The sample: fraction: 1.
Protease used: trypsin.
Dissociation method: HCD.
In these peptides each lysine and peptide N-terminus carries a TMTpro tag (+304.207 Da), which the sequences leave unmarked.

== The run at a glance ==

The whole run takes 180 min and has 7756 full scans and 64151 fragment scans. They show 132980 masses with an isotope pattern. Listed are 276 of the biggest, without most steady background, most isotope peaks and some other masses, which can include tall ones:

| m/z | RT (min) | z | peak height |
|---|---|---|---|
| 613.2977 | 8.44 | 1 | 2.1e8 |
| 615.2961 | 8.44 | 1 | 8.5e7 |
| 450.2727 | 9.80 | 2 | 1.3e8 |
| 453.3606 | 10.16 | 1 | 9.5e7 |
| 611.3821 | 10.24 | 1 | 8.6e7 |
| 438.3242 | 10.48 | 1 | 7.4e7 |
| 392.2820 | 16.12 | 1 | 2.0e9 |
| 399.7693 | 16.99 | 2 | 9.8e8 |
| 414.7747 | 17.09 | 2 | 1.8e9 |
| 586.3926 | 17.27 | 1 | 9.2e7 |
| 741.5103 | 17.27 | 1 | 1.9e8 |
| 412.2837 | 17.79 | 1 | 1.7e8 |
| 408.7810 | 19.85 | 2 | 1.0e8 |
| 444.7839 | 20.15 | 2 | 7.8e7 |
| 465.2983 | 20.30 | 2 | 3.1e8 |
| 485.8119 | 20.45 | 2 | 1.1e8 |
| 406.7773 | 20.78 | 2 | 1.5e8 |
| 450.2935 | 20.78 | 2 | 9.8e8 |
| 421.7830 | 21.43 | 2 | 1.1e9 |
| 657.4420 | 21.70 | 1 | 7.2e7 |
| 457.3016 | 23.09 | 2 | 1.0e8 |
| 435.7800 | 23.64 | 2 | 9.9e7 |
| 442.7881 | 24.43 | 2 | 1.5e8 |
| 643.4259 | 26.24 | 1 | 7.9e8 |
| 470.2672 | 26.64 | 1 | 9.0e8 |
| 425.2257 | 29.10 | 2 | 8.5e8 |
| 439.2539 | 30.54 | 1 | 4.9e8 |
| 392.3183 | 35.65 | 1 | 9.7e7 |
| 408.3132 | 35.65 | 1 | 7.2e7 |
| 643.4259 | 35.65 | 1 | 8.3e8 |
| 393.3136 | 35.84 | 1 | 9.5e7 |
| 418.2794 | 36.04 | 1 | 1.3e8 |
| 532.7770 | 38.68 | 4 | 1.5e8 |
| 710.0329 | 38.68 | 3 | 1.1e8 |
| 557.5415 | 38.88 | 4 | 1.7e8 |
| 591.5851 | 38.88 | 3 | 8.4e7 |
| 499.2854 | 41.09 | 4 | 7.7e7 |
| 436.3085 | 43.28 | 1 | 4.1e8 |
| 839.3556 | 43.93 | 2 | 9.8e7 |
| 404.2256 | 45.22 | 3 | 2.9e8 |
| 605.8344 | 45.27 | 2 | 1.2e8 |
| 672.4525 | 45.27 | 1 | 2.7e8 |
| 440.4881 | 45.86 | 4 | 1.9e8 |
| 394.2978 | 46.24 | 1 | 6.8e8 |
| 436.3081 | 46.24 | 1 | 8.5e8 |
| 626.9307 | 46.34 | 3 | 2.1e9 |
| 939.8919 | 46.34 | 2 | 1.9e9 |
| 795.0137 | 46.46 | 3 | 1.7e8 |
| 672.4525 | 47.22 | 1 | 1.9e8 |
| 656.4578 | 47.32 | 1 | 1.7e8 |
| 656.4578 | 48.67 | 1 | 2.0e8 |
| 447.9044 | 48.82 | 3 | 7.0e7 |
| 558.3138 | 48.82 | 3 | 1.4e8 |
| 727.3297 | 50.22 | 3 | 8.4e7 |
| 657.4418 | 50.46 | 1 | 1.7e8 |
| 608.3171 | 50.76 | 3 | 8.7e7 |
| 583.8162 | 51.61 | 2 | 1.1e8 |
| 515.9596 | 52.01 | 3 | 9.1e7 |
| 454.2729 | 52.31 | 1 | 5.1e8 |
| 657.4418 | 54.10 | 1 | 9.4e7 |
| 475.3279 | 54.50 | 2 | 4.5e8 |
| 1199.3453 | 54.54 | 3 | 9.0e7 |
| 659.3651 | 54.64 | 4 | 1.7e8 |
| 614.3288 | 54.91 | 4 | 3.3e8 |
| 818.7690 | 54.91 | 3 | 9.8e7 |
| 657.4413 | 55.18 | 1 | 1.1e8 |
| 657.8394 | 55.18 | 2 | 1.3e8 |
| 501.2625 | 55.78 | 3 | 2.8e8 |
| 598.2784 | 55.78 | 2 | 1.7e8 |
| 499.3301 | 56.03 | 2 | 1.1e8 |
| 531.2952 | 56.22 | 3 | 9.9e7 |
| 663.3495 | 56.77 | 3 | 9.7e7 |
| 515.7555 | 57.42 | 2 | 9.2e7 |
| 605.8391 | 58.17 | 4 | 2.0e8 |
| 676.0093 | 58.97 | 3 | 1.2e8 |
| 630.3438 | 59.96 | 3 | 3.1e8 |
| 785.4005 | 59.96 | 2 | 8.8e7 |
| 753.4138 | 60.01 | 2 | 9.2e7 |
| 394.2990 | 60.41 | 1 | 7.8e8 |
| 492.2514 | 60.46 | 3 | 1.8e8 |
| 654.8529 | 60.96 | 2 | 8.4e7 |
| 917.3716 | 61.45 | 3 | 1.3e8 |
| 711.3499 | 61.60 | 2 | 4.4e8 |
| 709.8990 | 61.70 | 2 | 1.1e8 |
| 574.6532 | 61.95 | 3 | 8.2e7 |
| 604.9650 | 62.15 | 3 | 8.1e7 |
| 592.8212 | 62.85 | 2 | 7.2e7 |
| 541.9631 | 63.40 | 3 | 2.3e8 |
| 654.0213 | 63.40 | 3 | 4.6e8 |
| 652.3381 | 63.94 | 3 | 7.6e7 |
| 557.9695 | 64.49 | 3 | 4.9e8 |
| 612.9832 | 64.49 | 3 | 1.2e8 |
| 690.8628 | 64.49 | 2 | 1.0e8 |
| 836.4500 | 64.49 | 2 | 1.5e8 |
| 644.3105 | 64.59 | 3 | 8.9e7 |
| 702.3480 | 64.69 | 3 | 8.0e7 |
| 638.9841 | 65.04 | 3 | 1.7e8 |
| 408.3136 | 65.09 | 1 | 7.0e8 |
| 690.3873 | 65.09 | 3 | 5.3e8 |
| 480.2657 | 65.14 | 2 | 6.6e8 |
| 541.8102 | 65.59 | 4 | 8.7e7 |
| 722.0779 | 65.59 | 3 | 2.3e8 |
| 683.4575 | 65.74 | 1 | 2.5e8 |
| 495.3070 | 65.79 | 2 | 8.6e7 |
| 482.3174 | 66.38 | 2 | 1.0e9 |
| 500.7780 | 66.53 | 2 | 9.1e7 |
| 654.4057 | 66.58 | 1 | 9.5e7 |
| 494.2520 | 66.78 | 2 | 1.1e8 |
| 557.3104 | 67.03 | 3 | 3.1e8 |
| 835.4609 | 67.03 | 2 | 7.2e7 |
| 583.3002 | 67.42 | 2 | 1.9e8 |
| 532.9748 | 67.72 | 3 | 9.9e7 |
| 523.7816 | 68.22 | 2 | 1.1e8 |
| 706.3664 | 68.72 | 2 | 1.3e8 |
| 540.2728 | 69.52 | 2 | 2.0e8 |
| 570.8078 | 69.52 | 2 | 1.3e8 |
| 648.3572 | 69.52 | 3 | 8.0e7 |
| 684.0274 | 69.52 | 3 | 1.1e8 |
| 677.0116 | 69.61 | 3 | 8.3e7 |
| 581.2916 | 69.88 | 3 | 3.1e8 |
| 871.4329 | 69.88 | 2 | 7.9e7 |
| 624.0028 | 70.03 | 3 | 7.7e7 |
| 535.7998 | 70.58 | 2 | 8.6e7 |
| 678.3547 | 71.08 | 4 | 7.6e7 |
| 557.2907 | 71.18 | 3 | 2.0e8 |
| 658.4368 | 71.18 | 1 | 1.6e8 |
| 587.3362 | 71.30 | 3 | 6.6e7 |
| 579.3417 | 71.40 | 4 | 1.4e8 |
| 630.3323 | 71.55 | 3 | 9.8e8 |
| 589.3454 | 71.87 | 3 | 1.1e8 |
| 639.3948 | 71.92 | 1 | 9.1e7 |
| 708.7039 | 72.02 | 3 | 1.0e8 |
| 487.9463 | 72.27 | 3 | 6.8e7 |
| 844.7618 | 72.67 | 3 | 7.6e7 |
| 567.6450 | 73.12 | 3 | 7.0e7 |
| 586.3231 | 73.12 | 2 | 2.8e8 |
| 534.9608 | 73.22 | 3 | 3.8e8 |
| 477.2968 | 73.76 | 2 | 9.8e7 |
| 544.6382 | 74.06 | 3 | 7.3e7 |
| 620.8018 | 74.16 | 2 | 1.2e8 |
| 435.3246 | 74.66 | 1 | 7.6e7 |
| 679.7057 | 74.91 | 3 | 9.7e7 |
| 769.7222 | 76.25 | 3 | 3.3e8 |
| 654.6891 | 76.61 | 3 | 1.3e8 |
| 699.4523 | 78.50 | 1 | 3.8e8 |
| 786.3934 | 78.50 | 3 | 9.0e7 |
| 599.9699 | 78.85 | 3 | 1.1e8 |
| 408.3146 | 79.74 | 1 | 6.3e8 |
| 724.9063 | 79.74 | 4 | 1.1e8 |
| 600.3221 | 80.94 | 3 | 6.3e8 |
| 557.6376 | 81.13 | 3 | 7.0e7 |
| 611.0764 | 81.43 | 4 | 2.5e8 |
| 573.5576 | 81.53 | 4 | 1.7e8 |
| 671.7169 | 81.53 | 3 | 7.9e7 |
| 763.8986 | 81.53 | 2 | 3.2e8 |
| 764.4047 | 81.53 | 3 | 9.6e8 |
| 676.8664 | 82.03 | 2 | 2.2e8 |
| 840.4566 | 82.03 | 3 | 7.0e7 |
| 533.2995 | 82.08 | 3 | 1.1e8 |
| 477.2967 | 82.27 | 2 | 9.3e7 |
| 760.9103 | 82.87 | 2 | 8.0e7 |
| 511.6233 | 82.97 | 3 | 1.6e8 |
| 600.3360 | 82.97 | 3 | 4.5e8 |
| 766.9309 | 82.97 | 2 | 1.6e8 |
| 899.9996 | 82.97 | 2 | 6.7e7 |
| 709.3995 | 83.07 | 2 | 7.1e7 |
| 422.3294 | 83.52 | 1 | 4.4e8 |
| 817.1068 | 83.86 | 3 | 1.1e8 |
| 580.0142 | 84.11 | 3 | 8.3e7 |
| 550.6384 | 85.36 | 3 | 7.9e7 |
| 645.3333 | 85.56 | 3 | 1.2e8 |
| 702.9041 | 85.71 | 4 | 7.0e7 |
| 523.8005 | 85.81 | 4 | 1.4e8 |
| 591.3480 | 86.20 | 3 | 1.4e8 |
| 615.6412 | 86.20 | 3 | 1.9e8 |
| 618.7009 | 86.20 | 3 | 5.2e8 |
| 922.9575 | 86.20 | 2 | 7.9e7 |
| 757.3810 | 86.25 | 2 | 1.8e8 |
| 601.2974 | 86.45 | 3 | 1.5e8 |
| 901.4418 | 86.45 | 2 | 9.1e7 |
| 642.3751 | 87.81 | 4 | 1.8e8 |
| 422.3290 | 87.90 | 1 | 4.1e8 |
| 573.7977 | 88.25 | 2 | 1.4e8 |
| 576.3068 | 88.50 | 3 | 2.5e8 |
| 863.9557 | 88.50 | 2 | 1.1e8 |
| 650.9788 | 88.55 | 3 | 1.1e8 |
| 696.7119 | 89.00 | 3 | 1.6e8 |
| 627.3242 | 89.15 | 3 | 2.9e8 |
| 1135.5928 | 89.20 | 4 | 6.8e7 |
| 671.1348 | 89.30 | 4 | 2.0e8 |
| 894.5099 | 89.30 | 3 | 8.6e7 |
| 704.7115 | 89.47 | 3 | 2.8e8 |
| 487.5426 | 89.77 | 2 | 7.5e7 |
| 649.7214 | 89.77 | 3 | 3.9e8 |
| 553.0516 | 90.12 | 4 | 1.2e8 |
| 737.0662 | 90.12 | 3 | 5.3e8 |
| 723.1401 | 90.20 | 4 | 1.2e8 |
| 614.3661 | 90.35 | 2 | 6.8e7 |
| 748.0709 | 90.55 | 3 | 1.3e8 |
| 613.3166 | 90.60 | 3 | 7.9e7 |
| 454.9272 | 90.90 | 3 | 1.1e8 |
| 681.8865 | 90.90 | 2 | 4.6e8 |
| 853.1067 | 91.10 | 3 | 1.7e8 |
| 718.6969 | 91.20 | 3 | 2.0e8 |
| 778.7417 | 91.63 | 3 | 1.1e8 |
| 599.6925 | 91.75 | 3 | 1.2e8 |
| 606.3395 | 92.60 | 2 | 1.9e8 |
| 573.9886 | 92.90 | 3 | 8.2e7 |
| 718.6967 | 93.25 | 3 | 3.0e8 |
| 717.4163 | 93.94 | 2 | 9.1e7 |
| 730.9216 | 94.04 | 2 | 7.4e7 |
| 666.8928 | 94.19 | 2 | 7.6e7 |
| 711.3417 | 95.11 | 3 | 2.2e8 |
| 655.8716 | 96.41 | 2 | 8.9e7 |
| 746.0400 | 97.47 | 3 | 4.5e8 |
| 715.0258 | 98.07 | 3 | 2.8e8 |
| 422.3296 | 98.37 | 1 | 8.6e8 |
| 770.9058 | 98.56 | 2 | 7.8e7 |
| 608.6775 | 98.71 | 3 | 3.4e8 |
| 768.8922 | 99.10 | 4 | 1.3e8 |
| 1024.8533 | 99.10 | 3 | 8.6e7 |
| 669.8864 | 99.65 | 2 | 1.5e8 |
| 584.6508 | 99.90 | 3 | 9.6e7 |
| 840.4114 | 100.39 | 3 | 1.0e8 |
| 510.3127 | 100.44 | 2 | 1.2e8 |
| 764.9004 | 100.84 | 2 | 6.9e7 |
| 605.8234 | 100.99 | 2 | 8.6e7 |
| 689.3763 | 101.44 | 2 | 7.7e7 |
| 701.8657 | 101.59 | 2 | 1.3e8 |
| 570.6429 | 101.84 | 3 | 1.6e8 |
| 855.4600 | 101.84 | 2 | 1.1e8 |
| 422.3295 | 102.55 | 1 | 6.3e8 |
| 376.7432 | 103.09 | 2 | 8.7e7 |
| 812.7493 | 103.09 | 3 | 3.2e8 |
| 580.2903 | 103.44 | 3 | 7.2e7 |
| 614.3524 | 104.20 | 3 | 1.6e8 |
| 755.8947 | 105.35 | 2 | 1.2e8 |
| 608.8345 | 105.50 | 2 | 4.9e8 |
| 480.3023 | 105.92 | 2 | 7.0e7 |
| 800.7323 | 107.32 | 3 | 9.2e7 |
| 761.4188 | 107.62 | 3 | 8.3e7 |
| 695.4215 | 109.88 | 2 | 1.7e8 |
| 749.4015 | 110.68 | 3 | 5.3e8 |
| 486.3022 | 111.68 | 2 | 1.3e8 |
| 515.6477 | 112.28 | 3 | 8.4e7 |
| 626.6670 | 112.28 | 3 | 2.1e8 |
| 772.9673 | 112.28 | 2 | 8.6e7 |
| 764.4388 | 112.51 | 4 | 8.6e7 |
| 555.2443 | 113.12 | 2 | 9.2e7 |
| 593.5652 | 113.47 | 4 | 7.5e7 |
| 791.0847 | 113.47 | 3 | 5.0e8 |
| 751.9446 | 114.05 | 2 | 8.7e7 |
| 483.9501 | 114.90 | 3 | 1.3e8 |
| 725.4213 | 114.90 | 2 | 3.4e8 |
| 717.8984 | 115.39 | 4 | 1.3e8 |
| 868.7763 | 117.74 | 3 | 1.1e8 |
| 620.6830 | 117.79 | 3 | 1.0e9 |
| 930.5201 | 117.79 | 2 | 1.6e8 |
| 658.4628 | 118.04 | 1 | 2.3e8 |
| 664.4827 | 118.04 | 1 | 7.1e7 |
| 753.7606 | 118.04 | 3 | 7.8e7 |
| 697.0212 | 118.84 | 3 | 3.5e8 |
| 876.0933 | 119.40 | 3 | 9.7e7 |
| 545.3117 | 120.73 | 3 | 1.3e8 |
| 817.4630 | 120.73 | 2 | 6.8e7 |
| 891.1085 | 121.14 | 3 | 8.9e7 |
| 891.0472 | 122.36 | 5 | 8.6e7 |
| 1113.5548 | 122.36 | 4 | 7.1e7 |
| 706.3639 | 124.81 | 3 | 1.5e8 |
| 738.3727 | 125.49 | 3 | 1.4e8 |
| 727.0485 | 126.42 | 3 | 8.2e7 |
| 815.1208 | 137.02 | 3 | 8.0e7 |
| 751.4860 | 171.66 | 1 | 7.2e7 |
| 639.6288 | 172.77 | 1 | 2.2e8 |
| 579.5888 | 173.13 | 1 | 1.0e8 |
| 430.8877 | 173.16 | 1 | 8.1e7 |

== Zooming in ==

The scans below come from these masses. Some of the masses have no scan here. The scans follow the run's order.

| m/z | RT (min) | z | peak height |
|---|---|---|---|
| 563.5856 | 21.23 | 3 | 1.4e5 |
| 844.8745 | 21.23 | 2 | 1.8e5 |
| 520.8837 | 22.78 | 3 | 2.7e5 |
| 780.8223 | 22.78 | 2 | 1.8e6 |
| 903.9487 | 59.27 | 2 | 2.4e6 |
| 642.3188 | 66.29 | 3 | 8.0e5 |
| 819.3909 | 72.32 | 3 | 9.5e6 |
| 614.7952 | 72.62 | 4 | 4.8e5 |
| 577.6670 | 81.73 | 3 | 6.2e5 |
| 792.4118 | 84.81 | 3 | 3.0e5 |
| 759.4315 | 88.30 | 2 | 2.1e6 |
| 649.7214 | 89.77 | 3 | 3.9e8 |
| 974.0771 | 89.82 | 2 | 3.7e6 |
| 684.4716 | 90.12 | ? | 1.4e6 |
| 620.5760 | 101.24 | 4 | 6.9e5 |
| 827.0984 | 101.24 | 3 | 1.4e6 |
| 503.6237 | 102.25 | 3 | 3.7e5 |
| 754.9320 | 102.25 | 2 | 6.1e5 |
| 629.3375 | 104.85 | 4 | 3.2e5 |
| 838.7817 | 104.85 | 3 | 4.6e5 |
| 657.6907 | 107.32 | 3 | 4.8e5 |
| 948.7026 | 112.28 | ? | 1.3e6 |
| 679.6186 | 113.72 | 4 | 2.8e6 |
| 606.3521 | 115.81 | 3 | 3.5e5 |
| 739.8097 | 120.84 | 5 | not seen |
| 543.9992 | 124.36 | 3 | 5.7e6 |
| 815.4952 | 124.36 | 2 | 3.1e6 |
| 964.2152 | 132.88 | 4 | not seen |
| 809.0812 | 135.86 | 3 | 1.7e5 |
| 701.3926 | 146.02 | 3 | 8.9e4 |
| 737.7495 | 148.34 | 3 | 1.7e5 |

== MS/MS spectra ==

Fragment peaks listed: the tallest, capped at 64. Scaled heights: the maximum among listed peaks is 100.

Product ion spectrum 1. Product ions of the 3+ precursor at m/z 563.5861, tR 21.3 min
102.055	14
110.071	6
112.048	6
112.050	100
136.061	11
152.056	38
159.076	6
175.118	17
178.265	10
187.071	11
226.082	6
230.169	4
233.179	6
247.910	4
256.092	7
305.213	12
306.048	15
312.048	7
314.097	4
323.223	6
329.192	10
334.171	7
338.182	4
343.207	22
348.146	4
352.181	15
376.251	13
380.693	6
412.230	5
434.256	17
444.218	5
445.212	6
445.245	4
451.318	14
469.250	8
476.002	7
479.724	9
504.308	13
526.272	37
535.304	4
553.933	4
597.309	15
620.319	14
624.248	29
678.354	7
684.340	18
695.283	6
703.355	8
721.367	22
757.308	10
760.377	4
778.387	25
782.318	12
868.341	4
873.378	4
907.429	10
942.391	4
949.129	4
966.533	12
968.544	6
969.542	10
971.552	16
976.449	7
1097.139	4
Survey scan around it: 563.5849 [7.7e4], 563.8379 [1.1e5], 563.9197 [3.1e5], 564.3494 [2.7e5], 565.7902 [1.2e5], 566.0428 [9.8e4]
Rank 1: EEGTGESAGGS[Phospho]PAR
How sure: 0.99
Fragment ions: y1 at 175.12, y3 at 343.21, y6 at 624.25, y7 at 695.28, y7^2+ at 348.15, y8 at 782.32, b1 at 434.26, b3 at 620.32, b4 at 721.37, b5 at 778.39, b6 at 907.43, y4-H3PO4 at 412.23, y5-H3PO4 at 469.25, y6-H3PO4 at 526.27, y7-H3PO4 at 597.31, y8-H3PO4 at 684.34, b4-H2O at 703.36, b5-H2O at 760.38, b7-H2O at 976.45, a2 at 535.30, imm. E at 102.06, cleaved tag at 305.21

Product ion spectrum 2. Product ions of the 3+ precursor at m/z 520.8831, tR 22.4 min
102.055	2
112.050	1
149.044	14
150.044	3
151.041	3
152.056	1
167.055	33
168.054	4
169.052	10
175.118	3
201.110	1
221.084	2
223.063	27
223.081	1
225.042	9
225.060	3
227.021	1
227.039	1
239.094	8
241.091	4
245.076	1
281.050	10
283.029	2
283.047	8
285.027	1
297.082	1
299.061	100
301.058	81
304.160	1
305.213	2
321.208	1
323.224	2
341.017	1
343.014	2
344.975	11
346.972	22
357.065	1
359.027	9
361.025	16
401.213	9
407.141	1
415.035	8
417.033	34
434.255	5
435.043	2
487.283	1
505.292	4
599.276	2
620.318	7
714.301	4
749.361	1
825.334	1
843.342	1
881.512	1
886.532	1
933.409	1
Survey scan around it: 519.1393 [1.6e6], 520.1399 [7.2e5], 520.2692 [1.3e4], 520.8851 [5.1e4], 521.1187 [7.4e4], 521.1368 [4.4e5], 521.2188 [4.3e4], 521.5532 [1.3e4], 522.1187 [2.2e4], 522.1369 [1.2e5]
Rank 1: EADEDS[Phospho]EPER
How sure: 0.90
Fragment ions: y1 at 175.12, y2 at 304.16, y3 at 401.21, y3^2+ at 201.11, b1 at 434.26, b2 at 505.29, b3 at 620.32, b4 at 749.36, y5-H3PO4 at 599.28, y6-H3PO4 at 714.30, y7-H3PO4 at 843.34, b2-H2O at 487.28, b6-H3PO4 at 933.41, imm. E at 102.06, cleaved tag at 305.21

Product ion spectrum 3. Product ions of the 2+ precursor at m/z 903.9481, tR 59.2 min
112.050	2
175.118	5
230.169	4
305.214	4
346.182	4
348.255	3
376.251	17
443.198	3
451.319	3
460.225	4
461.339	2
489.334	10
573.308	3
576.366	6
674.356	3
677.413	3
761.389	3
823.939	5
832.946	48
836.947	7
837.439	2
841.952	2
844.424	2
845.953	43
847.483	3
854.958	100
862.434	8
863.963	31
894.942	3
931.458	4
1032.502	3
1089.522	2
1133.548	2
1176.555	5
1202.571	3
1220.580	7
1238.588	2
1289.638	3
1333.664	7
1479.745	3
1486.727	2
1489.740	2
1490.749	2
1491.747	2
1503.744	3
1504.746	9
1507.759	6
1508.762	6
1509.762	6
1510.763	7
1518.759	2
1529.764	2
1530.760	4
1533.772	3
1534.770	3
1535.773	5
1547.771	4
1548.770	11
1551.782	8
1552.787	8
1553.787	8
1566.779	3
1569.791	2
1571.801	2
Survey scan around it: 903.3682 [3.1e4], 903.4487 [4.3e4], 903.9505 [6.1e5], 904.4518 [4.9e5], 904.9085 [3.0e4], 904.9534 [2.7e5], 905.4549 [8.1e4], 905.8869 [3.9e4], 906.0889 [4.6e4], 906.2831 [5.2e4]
Rank 1: ALSTTS[Phospho]TSTINGNR
How sure: 0.80
Competing matches: ALSTT[Phospho]STSTINGNR (0.15)
Fragment ions (top candidate): y1 at 175.12, y3 at 346.18, y4 at 460.23, y5 at 573.31, y6 at 674.36, y7 at 761.39, y8 at 862.43, b1 at 376.25, b2 at 489.33, b3 at 576.37, b4 at 677.41, b8 at 1133.55, y4-NH3 at 443.20, y8-H2O at 844.42, y9-H3PO4 at 931.46, y10-H3PO4 at 1032.50, y12-H3PO4 at 1220.58, y13-H3PO4 at 1333.66, b6-H3PO4 at 847.48, a1 at 348.26, a2 at 461.34, precursor-H3PO4^2+ at 854.96, precursor-H2O^2+ at 894.94, cleaved tag at 305.21

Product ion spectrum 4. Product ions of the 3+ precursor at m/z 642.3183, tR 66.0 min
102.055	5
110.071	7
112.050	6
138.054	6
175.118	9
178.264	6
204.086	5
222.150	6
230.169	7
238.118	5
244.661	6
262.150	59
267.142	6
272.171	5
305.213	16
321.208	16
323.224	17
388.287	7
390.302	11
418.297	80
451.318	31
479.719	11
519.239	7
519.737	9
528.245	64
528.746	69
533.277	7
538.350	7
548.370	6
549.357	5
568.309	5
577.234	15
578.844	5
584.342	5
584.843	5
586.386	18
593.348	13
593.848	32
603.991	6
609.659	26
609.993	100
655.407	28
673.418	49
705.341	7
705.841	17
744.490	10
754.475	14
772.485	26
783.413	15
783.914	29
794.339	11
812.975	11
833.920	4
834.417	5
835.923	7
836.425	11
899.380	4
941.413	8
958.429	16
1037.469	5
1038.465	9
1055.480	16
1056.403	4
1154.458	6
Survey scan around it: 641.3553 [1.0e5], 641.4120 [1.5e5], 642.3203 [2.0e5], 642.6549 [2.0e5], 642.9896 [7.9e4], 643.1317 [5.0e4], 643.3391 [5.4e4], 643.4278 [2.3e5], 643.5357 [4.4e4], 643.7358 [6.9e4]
Rank 1: LPASVPPSGS[Phospho]DRDSR
How sure: 0.60
Competing matches: LPASVPPS[Phospho]GSDRDSR (0.35)
Fragment ions (top candidate): y1 at 175.12, y2 at 262.15, y4 at 533.28, y4^2+ at 267.14, y9 at 1056.40, y10^2+ at 577.23, b1 at 418.30, b3 at 586.39, b4 at 673.42, b5 at 772.49, y9-H3PO4 at 958.43, y9-H3PO4^2+ at 479.72, y10-H3PO4 at 1055.48, y10-H3PO4^2+ at 528.25, y14-H3PO4^2+ at 705.34, b4-H2O at 655.41, b5-H2O at 754.48, b13-H3PO4^2+ at 783.41, a1 at 390.30, a5 at 744.49, precursor-H3PO4^3+ at 609.66, cleaved tag at 305.21, y10-H3PO4^2+ iso1 at 528.75, b13-H3PO4^2+ iso1 at 783.91

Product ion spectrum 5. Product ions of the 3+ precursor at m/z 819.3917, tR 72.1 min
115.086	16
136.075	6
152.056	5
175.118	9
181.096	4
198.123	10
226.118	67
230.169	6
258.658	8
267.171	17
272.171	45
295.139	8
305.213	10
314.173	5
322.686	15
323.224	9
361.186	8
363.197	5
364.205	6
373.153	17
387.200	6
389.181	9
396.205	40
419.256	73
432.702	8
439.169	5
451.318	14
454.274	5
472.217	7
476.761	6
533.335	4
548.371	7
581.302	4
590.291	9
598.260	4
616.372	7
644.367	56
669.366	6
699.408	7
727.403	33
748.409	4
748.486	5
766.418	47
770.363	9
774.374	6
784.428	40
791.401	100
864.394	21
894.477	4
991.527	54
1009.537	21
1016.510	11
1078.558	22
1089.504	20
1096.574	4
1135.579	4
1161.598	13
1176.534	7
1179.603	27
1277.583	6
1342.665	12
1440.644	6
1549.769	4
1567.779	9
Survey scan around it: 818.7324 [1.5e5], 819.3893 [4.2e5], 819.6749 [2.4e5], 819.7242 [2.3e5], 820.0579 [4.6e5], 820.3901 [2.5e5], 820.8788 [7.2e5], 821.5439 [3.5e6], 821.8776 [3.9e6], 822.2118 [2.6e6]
Rank 1: unidentified

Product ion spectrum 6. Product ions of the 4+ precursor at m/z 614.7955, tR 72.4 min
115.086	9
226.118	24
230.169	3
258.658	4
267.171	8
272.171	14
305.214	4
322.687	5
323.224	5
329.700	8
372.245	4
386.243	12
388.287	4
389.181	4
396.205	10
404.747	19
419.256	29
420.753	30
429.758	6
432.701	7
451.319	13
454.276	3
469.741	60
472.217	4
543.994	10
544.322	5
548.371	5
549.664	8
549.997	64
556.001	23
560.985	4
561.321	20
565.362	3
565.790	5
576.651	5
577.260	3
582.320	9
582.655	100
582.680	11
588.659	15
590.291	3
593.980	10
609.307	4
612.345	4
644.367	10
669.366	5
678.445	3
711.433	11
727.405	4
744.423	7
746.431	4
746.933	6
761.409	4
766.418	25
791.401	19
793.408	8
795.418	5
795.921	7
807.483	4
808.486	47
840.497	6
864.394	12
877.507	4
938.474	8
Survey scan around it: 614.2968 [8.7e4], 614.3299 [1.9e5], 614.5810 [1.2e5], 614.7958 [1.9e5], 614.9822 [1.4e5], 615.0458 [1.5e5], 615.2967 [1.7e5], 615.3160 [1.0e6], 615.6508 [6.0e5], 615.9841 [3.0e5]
Rank 1: NPQM[Oxidation]PQYTSPQPGSALS[Phospho]PR
How sure: 0.85
Fragment ions: y2 at 272.17, y8 at 864.39, y8^2+ at 432.70, b1 at 419.26, b3 at 644.37, b4 at 791.40, y4-H3PO4 at 454.28, y6-H3PO4 at 612.35, y7-H3PO4 at 669.37, y8-H3PO4 at 766.42, b4-CH4SO at 727.41, cleaved tag at 305.21

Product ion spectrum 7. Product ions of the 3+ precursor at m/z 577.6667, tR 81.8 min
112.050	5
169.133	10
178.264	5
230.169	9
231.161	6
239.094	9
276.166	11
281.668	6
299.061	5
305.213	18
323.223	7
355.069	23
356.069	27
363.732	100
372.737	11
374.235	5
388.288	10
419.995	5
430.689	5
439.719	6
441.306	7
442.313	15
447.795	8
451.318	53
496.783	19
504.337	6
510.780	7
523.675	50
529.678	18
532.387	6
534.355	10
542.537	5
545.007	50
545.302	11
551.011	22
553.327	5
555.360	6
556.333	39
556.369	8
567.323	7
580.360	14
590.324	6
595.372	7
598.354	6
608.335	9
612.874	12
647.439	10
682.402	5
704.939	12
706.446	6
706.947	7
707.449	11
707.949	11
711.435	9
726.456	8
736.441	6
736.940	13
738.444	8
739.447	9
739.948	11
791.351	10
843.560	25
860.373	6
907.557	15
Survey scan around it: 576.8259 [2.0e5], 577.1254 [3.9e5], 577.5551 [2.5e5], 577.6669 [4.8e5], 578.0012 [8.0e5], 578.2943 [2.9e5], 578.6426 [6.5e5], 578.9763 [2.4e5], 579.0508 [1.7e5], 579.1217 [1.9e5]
Rank 1: RVPS[Phospho]PVLM[Oxidation]K
How sure: 0.98
Fragment ions: y1 at 451.32, y2 at 598.35, y3 at 711.44, y5 at 907.56, b1^2+ at 231.16, b6^2+ at 510.78, b7^2+ at 567.32, y2-CH4SO at 534.36, y3-CH4SO at 647.44, y5-CH4SO at 843.56, b4-H3PO4 at 726.46, b4-H3PO4^2+ at 363.73, a2 at 532.39, precursor-H3PO4^3+ at 545.01, precursor-CH4SO^3+ at 556.33, cleaved tag at 305.21

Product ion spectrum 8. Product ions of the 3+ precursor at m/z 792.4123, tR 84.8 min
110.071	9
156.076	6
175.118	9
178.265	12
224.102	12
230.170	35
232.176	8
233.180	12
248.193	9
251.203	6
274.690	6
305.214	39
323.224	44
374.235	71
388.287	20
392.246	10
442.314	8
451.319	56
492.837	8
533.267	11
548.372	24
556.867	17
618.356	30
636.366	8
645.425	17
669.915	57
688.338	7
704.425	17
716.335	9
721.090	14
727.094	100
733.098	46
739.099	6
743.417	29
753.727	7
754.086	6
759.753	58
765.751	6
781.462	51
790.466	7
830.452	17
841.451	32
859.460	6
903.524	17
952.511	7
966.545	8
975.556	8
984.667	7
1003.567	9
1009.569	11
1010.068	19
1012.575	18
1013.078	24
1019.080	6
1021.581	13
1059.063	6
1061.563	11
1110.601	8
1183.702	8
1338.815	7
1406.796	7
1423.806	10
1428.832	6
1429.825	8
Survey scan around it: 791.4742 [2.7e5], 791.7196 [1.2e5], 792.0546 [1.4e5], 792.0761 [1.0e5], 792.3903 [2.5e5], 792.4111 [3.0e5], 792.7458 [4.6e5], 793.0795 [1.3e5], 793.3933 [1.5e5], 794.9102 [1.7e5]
Rank 1: S[Phospho]PFPGS[Phospho]PEQTKK
How sure: 0.98
Fragment ions: y1 at 451.32, y2^2+ at 442.31, y3 at 984.67, y3^2+ at 492.84, y4^2+ at 556.87, y6 at 1338.82, y6^2+ at 669.92, y9^2+ at 830.45, y11^2+ at 952.51, b3 at 716.34, y7-H3PO4^2+ at 704.43, y9-H3PO4^2+ at 781.46, y11-H3PO4^2+ at 903.52, b3-H3PO4 at 618.36, a3 at 688.34, precursor-H3PO4^3+ at 759.75, cleaved tag at 305.21

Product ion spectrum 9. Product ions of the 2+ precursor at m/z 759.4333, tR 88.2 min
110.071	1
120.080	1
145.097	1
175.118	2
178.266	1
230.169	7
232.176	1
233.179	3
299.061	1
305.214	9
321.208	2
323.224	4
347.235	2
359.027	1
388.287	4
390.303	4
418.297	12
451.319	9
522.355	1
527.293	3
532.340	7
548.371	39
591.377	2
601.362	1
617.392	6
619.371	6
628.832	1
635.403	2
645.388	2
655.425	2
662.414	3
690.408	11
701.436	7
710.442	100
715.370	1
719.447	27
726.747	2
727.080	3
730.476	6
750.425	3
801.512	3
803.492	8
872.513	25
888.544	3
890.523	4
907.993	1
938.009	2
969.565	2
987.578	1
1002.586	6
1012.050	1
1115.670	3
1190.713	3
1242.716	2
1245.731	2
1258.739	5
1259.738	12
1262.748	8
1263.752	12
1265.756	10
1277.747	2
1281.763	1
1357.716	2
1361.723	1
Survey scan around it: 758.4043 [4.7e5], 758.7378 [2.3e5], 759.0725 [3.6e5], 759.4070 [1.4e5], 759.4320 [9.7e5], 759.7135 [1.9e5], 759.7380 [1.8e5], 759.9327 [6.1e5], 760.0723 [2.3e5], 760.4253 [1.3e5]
Rank 1: LNSALS[Phospho]PK
How sure: 0.99
Fragment ions: y1 at 451.32, y2 at 548.37, y3 at 715.37, b1 at 418.30, b2 at 532.34, b3 at 619.37, b4 at 690.41, b5 at 803.49, y3-H3PO4 at 617.39, y4-H3PO4 at 730.48, y5-H3PO4 at 801.51, y6-H3PO4 at 888.54, y7-H3PO4 at 1002.59, b3-H2O at 601.36, b6-H3PO4 at 872.51, b7-H3PO4 at 969.57, a1 at 390.30, a3 at 591.38, a4 at 662.41, precursor-H3PO4^2+ at 710.44, precursor-H2O^2+ at 750.43, cleaved tag at 305.21

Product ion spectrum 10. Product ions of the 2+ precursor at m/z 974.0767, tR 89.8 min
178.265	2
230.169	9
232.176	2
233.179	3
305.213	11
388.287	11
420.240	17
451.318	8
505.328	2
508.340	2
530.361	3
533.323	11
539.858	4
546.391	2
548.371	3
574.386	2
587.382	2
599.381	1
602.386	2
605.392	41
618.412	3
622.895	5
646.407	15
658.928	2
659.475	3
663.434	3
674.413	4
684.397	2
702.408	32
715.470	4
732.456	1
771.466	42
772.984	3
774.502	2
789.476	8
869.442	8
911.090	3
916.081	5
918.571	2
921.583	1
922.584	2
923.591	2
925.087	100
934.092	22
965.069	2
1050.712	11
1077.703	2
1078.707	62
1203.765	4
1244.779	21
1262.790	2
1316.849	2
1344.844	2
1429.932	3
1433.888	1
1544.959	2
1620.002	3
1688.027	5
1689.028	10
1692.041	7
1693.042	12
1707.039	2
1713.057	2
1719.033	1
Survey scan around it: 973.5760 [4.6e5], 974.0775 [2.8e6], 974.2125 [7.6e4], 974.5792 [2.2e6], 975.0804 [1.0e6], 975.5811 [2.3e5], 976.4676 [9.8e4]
Rank 1: DILKPS[Phospho]PGK
How sure: 0.99
Fragment ions: y1 at 451.32, y2 at 508.34, y3 at 605.39, y5 at 869.44, b1 at 420.24, b2 at 533.32, b3 at 646.41, b4 at 1078.71, b4^2+ at 539.86, y3-H2O at 587.38, y4-H3PO4 at 674.41, y5-H3PO4 at 771.47, y6-H3PO4 at 1203.77, y6-H3PO4^2+ at 602.39, y7-H3PO4 at 1316.85, y7-H3PO4^2+ at 658.93, y8-H3PO4 at 1429.93, y8-H3PO4^2+ at 715.47, b6-H3PO4 at 1244.78, b6-H3PO4^2+ at 622.90, a2 at 505.33, a3 at 618.41, a4 at 1050.71, precursor-H3PO4^2+ at 925.09, precursor-H2O^2+ at 965.07, internal KP at 530.36, internal LK at 546.39, internal ILK at 659.48, cleaved tag at 305.21

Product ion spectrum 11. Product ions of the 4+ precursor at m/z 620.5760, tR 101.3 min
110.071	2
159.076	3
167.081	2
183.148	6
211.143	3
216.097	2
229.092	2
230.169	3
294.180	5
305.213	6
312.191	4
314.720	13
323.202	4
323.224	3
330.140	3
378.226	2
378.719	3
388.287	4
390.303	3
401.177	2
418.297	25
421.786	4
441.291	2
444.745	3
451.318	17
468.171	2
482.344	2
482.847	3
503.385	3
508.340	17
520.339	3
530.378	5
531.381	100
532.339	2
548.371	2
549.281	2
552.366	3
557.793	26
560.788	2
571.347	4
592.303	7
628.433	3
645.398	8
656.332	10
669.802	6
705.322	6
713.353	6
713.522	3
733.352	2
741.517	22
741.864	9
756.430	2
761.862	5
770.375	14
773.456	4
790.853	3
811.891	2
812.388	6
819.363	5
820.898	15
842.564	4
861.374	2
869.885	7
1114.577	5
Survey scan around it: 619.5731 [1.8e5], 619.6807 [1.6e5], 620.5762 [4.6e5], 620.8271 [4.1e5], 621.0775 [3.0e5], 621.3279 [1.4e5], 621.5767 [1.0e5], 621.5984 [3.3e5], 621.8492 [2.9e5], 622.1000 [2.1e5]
Rank 1: LIPITGGNAGS[Phospho]PEDQHGK
How sure: 0.99
Fragment ions: y1 at 451.32, y2 at 508.34, y3 at 645.40, y3^2+ at 323.20, y4 at 773.46, y5^2+ at 444.75, y7 at 1114.58, y7^2+ at 557.79, y9^2+ at 669.80, y10^2+ at 705.32, y12^2+ at 790.85, y13^2+ at 819.36, y14^2+ at 869.89, b1 at 418.30, b2 at 531.38, b3 at 628.43, b4 at 741.52, b5 at 842.56, y4-NH3 at 756.43, y4-NH3^2+ at 378.72, y7-NH3^2+ at 549.28, y8-H3PO4^2+ at 592.30, y10-H3PO4^2+ at 656.33, y11-H3PO4^2+ at 713.35, y12-H3PO4^2+ at 741.86, y13-H3PO4^2+ at 770.38, y14-H3PO4^2+ at 820.90, y14-NH3^2+ at 861.37, a1 at 390.30, a2 at 503.39, a4 at 713.52, internal TG at 159.08, internal IP-CO at 183.15, internal IP at 211.14, internal TGG at 216.10, internal GGN at 229.09, internal PIT-H2O at 294.18, internal PIT at 312.19, internal TGGN at 330.14, imm. H at 110.07, cleaved tag at 305.21

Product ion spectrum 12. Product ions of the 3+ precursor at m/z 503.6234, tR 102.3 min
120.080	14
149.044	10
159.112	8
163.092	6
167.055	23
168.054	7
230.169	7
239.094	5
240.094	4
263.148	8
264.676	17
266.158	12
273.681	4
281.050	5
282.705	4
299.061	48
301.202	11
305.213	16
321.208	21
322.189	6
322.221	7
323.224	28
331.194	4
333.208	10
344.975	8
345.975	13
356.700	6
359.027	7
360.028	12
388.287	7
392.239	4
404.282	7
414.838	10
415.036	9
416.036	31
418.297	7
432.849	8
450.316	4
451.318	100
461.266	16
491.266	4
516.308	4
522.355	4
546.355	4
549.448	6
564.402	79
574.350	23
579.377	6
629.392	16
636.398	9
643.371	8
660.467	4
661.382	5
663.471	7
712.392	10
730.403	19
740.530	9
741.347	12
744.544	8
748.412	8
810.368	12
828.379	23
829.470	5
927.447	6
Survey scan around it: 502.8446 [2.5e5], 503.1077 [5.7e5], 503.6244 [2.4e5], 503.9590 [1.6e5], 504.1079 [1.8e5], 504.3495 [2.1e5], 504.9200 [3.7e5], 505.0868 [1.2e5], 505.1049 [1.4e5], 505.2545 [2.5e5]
Rank 1: SS[Phospho]ISSVLK
How sure: 0.90
Competing matches: S[Phospho]SISSVLK (0.10)
Fragment ions (top candidate): y1 at 451.32, y2 at 564.40, y2^2+ at 282.71, y3 at 663.47, b2-H3PO4 at 461.27, b3-H3PO4 at 574.35, b4-H3PO4 at 661.38, b4-H2O at 741.35, b5-H3PO4 at 748.41, b5-H2O at 828.38, b6-H2O at 927.45, cleaved tag at 305.21

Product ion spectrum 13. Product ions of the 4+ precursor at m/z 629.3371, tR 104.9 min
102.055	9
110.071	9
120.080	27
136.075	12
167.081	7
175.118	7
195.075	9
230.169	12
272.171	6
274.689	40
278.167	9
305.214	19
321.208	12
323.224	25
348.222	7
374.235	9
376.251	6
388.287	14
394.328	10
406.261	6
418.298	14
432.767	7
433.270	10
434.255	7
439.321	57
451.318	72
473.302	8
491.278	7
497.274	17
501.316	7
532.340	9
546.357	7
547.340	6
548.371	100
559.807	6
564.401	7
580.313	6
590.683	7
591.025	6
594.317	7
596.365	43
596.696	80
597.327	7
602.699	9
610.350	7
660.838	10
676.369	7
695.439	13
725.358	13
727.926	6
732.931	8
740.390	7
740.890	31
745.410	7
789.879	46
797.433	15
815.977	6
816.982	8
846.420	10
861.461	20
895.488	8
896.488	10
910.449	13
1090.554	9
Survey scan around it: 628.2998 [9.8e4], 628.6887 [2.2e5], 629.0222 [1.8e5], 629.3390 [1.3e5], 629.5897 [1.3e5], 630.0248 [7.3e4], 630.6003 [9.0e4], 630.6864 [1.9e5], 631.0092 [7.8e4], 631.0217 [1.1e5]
Rank 1: S[Phospho]VDKSDEELQFPK
How sure: 0.98
Fragment ions: y1 at 451.32, y2 at 548.37, y2^2+ at 274.69, y3 at 695.44, y3^2+ at 348.22, y10^3+ at 610.35, b4^2+ at 559.81, b6^2+ at 660.84, b7^2+ at 725.36, b8^2+ at 789.88, b9^2+ at 846.42, b10^2+ at 910.45, b2-H3PO4 at 473.30, b5-H2O^2+ at 594.32, b7-H3PO4^2+ at 676.37, b8-H3PO4^2+ at 740.89, b9-H3PO4^2+ at 797.43, b10-H3PO4^2+ at 861.46, imm. E at 102.06, imm. F at 120.08, cleaved tag at 305.21

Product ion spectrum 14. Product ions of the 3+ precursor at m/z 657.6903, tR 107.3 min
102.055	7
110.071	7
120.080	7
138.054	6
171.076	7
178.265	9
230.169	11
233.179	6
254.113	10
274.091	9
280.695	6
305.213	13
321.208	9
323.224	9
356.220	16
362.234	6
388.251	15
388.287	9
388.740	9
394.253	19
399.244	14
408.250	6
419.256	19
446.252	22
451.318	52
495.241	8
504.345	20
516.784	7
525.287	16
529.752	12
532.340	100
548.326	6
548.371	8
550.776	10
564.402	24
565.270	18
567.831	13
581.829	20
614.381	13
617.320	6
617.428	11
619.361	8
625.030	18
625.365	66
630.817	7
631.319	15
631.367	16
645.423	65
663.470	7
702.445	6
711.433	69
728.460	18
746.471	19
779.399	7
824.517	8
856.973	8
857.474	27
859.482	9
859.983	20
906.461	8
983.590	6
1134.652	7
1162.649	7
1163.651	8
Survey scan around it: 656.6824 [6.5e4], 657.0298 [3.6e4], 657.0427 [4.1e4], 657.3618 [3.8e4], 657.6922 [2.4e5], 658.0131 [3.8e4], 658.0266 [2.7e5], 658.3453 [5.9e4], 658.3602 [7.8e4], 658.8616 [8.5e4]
Rank 1: VRFS[Phospho]DSALPYK
How sure: 0.98
Fragment ions: y1 at 451.32, y2 at 614.38, y3 at 711.43, y3^2+ at 356.22, y4 at 824.52, b2^2+ at 280.70, b5^2+ at 495.24, b8^2+ at 630.82, b4-H3PO4^2+ at 388.74, b5-H3PO4^2+ at 446.25, b6-H2O^2+ at 529.75, b7-H3PO4^2+ at 525.29, b7-H2O^2+ at 565.27, b8-H3PO4 at 1162.65, b8-H3PO4^2+ at 581.83, precursor-H3PO4^3+ at 625.03, imm. F at 120.08, cleaved tag at 305.21, b8-H3PO4 iso1 at 1163.65

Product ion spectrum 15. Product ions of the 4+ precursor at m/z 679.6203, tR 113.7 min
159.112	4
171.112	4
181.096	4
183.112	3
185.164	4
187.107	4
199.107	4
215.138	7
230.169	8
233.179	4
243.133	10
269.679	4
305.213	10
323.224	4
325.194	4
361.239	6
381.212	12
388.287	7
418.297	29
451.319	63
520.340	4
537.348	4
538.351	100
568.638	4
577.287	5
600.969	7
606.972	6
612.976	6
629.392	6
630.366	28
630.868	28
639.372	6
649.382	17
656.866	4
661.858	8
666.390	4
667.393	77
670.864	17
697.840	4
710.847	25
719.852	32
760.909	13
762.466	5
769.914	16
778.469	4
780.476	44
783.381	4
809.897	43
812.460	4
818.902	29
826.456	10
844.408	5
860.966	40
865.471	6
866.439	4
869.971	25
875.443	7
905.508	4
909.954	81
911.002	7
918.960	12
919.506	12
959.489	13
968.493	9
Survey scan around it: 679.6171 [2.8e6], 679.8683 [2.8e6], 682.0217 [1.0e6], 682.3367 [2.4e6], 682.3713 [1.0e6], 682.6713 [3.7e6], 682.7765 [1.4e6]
Rank 1: LPNNS[Phospho]SRPSTPTISVLESK
How sure: 0.60
Competing matches: LPNNSS[Phospho]RPSTPTISVLESK (0.25); LPNNSSRPST[Phospho]PTISVLESK (0.10)
Fragment ions (top candidate): y1 at 451.32, y2 at 538.35, y2^2+ at 269.68, y3 at 667.39, y4 at 780.48, b1 at 418.30, b3 at 629.39, b7^2+ at 577.29, b10^2+ at 719.85, b12^2+ at 818.90, b13^2+ at 875.44, b14^2+ at 918.96, b15^2+ at 968.49, y2-H2O at 520.34, y3-H2O at 649.38, y3-H2O^2+ at 325.19, y4-H2O at 762.47, y9-NH3^2+ at 630.87, b5-H3PO4 at 812.46, b10-H3PO4^2+ at 670.86, b10-H2O^2+ at 710.85, b12-H3PO4^2+ at 769.91, b12-H2O^2+ at 809.90, b13-H3PO4^2+ at 826.46, b13-H2O^2+ at 866.44, b14-H3PO4^2+ at 869.97, b14-H2O^2+ at 909.95, b15-H3PO4^2+ at 919.51, b15-H2O^2+ at 959.49, internal SV-CO at 159.11, internal TP-CO at 171.11, internal TP-H2O at 181.10, internal SV at 187.11, internal TP at 199.11, internal TI at 215.14, internal LE at 243.13, cleaved tag at 305.21

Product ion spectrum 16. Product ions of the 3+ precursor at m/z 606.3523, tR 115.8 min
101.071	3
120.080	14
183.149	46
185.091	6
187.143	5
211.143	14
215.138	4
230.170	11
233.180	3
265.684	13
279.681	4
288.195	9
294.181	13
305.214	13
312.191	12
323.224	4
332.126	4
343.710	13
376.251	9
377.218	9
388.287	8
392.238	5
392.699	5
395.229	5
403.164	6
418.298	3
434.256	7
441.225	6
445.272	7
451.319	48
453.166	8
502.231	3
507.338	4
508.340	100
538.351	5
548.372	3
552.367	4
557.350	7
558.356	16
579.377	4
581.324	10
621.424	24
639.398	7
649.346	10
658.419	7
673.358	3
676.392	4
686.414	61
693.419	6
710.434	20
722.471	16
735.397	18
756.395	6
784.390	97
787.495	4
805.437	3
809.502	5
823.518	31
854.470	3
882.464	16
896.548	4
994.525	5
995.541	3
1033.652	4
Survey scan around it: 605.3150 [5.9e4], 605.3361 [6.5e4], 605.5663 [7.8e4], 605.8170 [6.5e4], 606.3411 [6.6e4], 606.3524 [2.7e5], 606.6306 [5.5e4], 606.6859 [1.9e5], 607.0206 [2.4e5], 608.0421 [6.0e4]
Rank 1: AS[Phospho]LQPITTLGK
How sure: 0.98
Fragment ions: y1 at 451.32, y2 at 508.34, y3 at 621.42, y4 at 722.47, y5 at 823.52, y7 at 1033.65, b1 at 376.25, b4 at 784.39, b6 at 994.53, b2-H3PO4 at 445.27, b3-H3PO4 at 558.36, b4-H3PO4 at 686.41, b6-H3PO4 at 896.55, a4 at 756.40, internal PI-CO at 183.15, internal IT-CO at 187.14, internal PI at 211.14, internal IT at 215.14, internal PIT-H2O at 294.18, internal PIT at 312.19, imm. Q at 101.07, cleaved tag at 305.21

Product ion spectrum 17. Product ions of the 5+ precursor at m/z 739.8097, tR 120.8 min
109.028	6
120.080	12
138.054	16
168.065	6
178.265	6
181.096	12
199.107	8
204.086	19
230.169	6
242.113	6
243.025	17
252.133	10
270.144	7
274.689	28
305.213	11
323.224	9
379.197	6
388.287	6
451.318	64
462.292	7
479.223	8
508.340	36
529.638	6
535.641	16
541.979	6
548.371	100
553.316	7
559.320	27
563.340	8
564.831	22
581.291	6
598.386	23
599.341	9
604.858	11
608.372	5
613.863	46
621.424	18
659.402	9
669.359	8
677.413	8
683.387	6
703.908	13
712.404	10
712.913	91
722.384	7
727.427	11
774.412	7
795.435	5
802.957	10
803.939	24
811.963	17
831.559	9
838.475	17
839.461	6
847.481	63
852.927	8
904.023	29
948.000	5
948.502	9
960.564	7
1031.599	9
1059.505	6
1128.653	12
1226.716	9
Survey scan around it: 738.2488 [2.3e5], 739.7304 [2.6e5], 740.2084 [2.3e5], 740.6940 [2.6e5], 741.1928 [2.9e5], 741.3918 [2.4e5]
Rank 1: KADTTTPTPTAILAPGSPAS[Phospho]PPGSLEPK
How sure: 0.90
Competing matches: KADTTTPTPTAILAPGS[Phospho]PASPPGSLEPK (0.05)
Fragment ions (top candidate): y1 at 451.32, y2 at 548.37, y2^2+ at 274.69, y3 at 677.41, y7 at 1031.60, y8 at 1128.65, y8^2+ at 564.83, y14^2+ at 852.93, b3^2+ at 462.29, b5^2+ at 563.34, b6 at 1226.72, b6^2+ at 613.86, b8^2+ at 712.91, b10^2+ at 811.96, b11^2+ at 847.48, b12^2+ at 904.02, b13^2+ at 960.56, y3-H2O at 659.40, y9-H3PO4^2+ at 599.34, y11-H3PO4^2+ at 683.39, y14-H3PO4^2+ at 803.94, y15-H3PO4^2+ at 839.46, b6-H2O^2+ at 604.86, b8-H2O^2+ at 703.91, b10-H2O^2+ at 802.96, b11-H2O^2+ at 838.48, internal TP-H2O at 181.10, internal TP at 199.11, internal PGS at 242.11, internal PPG at 252.13, internal PTA at 270.14, internal PPGSLE at 581.29, cleaved tag at 305.21

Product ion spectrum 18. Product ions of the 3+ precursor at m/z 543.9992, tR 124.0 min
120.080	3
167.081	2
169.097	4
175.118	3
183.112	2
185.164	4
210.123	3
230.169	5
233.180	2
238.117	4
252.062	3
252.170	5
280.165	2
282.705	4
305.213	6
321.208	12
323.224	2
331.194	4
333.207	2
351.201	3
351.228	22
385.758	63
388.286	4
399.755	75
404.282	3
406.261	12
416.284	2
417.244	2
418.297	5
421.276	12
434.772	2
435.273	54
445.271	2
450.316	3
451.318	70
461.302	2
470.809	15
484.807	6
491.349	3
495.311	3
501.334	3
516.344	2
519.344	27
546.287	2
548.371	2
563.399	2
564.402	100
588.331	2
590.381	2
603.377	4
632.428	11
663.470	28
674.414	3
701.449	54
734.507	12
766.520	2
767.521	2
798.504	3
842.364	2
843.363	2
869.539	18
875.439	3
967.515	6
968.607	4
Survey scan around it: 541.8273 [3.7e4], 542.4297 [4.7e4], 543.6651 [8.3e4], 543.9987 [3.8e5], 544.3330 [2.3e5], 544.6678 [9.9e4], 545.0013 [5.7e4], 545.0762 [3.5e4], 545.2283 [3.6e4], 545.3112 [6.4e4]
Rank 1: TIIS[Phospho]PAVLK
How sure: 0.99
Fragment ions: y1 at 451.32, y2 at 564.40, y2^2+ at 282.71, y3 at 663.47, y4 at 734.51, y5^2+ at 416.28, b1 at 406.26, b2 at 519.34, b3 at 632.43, b6 at 967.52, b2-H2O at 501.33, b4-H3PO4 at 701.45, b5-H3PO4 at 798.50, b6-H3PO4 at 869.54, b7-H3PO4 at 968.61, a2 at 491.35, internal PA at 169.10, cleaved tag at 305.21

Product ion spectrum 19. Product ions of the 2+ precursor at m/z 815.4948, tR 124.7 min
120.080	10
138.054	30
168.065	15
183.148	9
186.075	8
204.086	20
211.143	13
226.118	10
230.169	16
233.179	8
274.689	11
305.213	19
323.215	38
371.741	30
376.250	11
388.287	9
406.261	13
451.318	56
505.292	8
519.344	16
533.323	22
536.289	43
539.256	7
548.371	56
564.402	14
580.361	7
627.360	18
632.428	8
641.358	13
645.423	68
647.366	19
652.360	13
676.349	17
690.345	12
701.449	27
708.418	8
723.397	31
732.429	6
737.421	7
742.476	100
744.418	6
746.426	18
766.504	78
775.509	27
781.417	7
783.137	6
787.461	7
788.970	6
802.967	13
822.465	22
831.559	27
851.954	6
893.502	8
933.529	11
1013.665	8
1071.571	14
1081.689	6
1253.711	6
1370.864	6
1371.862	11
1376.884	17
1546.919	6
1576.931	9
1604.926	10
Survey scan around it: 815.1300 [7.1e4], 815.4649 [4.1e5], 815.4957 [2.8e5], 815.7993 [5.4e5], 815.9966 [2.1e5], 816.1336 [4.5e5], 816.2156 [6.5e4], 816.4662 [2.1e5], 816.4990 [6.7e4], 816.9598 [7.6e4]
The same neutral mass as scan 18, at another charge. Shared peaks include scan 18's b1, b2, b3, y1 and y2.
Rank 1: TIIS[Phospho]PAVLK
How sure: 0.99
Fragment ions: y1 at 451.32, y2 at 564.40, y5 at 831.56, b1 at 406.26, b2 at 519.34, b3 at 632.43, y7-H3PO4 at 1013.67, b4-H3PO4 at 701.45, b4-H2O at 781.42, b8-H3PO4 at 1081.69, precursor-H3PO4^2+ at 766.50, cleaved tag at 305.21

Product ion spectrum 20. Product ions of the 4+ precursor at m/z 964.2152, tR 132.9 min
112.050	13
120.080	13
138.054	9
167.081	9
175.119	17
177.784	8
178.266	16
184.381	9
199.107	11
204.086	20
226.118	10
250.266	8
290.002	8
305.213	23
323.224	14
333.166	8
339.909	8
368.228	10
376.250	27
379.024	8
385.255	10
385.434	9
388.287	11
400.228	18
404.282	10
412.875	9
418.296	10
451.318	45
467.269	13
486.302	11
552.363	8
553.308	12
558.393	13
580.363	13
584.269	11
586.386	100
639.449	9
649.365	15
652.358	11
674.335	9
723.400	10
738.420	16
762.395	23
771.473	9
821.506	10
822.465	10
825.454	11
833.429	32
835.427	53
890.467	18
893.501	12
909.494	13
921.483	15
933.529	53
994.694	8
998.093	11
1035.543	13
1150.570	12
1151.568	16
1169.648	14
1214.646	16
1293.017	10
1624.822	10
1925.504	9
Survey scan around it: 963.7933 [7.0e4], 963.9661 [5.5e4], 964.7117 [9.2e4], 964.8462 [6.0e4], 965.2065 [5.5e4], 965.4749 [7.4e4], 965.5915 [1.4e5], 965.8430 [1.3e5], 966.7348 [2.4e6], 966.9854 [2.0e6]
Rank 1: APLPPPEYPNQSM[Oxidation]PETT[Phospho]PLNQDTVGEYTPLR via the M+1 peak
How sure: 0.50
Competing matches: APLPPPEYPNQS[Phospho]M[Oxidation]PETTPLNQDTVGEYTPLR via the M+1 peak (0.20); APLPPPEYPNQSM[Oxidation]PET[Phospho]TPLNQDTVGEYTPLR via the M+1 peak (0.10)
Fragment ions (top candidate): y1 at 175.12, y3 at 385.26, y4 at 486.30, y5 at 649.37, y7 at 835.43, y9 at 1035.54, y10 at 1150.57, b1 at 376.25, b3 at 586.39, b8 at 1169.65, y3-NH3 at 368.23, a3 at 558.39, internal PPPEY at 584.27, cleaved tag at 305.21, y10 iso1 at 1151.57

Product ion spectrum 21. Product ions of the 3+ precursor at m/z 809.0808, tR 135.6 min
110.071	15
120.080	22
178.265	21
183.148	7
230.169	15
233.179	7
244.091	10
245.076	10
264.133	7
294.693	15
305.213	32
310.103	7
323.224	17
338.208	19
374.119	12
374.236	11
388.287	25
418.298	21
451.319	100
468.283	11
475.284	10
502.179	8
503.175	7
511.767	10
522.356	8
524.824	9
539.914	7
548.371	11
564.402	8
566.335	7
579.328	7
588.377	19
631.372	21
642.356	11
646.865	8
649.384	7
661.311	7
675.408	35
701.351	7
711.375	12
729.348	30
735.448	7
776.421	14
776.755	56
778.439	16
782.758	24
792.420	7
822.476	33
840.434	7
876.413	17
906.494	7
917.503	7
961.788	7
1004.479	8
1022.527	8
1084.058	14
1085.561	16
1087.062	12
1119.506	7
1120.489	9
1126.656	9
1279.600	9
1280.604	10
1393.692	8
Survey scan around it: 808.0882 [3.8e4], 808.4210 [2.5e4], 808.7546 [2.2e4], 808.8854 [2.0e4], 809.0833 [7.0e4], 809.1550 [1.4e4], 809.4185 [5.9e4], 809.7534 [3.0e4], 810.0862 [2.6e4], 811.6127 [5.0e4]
Rank 1: S[Phospho]TGVFQDEELLFSHK
How sure: 0.85
Competing matches: ST[Phospho]GVFQDEELLFSHK (0.15)
Fragment ions (top candidate): y1 at 451.32, y2 at 588.38, y2^2+ at 294.69, y3 at 675.41, y3^2+ at 338.21, y4 at 822.48, y5^2+ at 468.28, y6^2+ at 524.82, y9^2+ at 711.38, b4 at 729.35, b5 at 876.41, b6 at 1004.48, b7 at 1119.51, y11-NH3^2+ at 840.43, b2-H3PO4 at 475.28, b4-H3PO4 at 631.37, b5-H3PO4 at 778.44, b6-H3PO4 at 906.49, b9-H3PO4 at 1279.60, a4 at 701.35, precursor-H3PO4^3+ at 776.42, internal QD at 244.09, internal DE at 245.08, internal DEE at 374.12, internal QDEE at 502.18, imm. H at 110.07, imm. F at 120.08, cleaved tag at 305.21, b9-H3PO4 iso1 at 1280.60

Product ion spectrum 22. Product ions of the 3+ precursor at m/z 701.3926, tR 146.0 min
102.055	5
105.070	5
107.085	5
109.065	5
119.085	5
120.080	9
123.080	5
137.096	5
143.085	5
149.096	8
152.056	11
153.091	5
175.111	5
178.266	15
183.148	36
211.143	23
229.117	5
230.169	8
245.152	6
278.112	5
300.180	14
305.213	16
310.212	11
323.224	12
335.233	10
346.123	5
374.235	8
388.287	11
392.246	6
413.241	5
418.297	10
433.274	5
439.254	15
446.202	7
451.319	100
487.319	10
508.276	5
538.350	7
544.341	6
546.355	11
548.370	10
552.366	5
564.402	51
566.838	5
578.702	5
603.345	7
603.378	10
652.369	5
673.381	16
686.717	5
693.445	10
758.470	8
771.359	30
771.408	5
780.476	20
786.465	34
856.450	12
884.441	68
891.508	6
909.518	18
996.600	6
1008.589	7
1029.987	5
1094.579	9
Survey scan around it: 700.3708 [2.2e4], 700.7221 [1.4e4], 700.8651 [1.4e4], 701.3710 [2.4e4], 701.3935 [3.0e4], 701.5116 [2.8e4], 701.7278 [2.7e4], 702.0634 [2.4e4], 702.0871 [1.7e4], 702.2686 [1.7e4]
Rank 1: S[Phospho]LGEIPIVESEIK
How sure: 0.65
Fragment ions: y1 at 451.32, y2 at 564.40, y3 at 693.45, y4 at 780.48, y5 at 909.52, y6 at 1008.59, b4 at 771.36, b5 at 884.44, b7 at 1094.58, y5-H2O at 891.51, b2-H3PO4 at 487.32, b3-H3PO4 at 544.34, b4-H3PO4 at 673.38, b5-H3PO4 at 786.47, b7-H3PO4 at 996.60, a5 at 856.45, internal IP-CO at 183.15, internal IP at 211.14, internal VE at 229.12, internal PIV at 310.21, internal ESE at 346.12, internal LGEI at 413.24, internal PIVE at 439.25, imm. E at 102.06, cleaved tag at 305.21

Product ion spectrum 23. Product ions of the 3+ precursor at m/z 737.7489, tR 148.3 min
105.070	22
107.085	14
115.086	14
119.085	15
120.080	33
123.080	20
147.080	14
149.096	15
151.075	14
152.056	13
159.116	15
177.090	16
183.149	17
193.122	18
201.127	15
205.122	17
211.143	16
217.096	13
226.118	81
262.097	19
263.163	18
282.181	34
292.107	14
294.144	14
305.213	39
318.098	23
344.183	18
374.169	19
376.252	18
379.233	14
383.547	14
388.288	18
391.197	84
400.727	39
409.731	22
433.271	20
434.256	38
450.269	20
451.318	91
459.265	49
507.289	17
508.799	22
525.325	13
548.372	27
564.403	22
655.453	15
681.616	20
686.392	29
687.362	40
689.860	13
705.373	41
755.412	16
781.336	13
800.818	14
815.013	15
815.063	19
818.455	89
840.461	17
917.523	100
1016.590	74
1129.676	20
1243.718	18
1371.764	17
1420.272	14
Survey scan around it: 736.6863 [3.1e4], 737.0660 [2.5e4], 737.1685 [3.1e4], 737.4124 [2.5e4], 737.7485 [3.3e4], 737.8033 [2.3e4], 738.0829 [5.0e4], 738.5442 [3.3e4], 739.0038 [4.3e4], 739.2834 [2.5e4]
Rank 1: EPSSLVVINQPAPIAPQF
How sure: 0.99
Fragment ions: y2 at 294.14, y3 at 391.20, y8 at 840.46, b1 at 434.26, b4 at 705.37, b5 at 818.46, b6 at 917.52, b7 at 1016.59, b8 at 1129.68, b9 at 1243.72, b10 at 1371.76, y3-NH3 at 374.17, b4-H2O at 687.36, internal API at 282.18, internal PAPI at 379.23, internal PAPIA at 450.27, internal PIAPQ at 507.29, imm. F at 120.08, cleaved tag at 305.21

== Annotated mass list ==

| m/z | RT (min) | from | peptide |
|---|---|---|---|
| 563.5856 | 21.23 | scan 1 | EEGTGESAGGS[Phospho]PAR |
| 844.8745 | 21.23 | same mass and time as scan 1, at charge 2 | EEGTGESAGGS[Phospho]PAR |
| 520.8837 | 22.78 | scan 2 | EADEDS[Phospho]EPER |
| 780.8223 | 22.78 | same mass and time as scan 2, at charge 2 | EADEDS[Phospho]EPER |
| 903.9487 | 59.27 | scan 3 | ALSTTS[Phospho]TSTINGNR (site uncertain) |
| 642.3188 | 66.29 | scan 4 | LPASVPPSGS[Phospho]DRDSR (site uncertain) |
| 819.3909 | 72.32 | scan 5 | no label |
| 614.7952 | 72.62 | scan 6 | NPQM[Oxidation]PQYTSPQPGSALS[Phospho]PR |
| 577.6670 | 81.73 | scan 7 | RVPS[Phospho]PVLM[Oxidation]K |
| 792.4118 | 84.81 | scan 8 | S[Phospho]PFPGS[Phospho]PEQTKK |
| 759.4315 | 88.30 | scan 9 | LNSALS[Phospho]PK |
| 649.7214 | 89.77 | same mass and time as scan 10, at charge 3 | DILKPS[Phospho]PGK |
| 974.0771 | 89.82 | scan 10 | DILKPS[Phospho]PGK |
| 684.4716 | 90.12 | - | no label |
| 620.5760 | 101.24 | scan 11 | LIPITGGNAGS[Phospho]PEDQHGK |
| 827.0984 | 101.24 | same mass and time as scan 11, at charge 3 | LIPITGGNAGS[Phospho]PEDQHGK |
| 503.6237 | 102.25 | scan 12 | SS[Phospho]ISSVLK (site uncertain) |
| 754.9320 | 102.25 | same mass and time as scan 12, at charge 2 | SS[Phospho]ISSVLK (site uncertain) |
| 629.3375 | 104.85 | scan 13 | S[Phospho]VDKSDEELQFPK |
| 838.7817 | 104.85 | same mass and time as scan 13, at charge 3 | S[Phospho]VDKSDEELQFPK |
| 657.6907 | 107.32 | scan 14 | VRFS[Phospho]DSALPYK |
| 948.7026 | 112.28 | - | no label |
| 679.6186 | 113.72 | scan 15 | LPNNS[Phospho]SRPSTPTISVLESK (site uncertain) |
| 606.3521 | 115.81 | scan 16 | AS[Phospho]LQPITTLGK |
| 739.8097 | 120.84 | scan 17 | KADTTTPTPTAILAPGSPAS[Phospho]PPGSLEPK (site uncertain) |
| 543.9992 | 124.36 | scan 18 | TIIS[Phospho]PAVLK |
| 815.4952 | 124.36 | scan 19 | TIIS[Phospho]PAVLK |
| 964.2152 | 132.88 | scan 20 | APLPPPEYPNQSM[Oxidation]PETT[Phospho]PLNQDTVGEYTPLR via the M+1 peak (site uncertain) |
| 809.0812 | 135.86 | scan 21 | S[Phospho]TGVFQDEELLFSHK (site uncertain) |
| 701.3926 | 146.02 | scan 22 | S[Phospho]LGEIPIVESEIK (uncertain) |
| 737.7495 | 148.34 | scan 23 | EPSSLVVINQPAPIAPQF |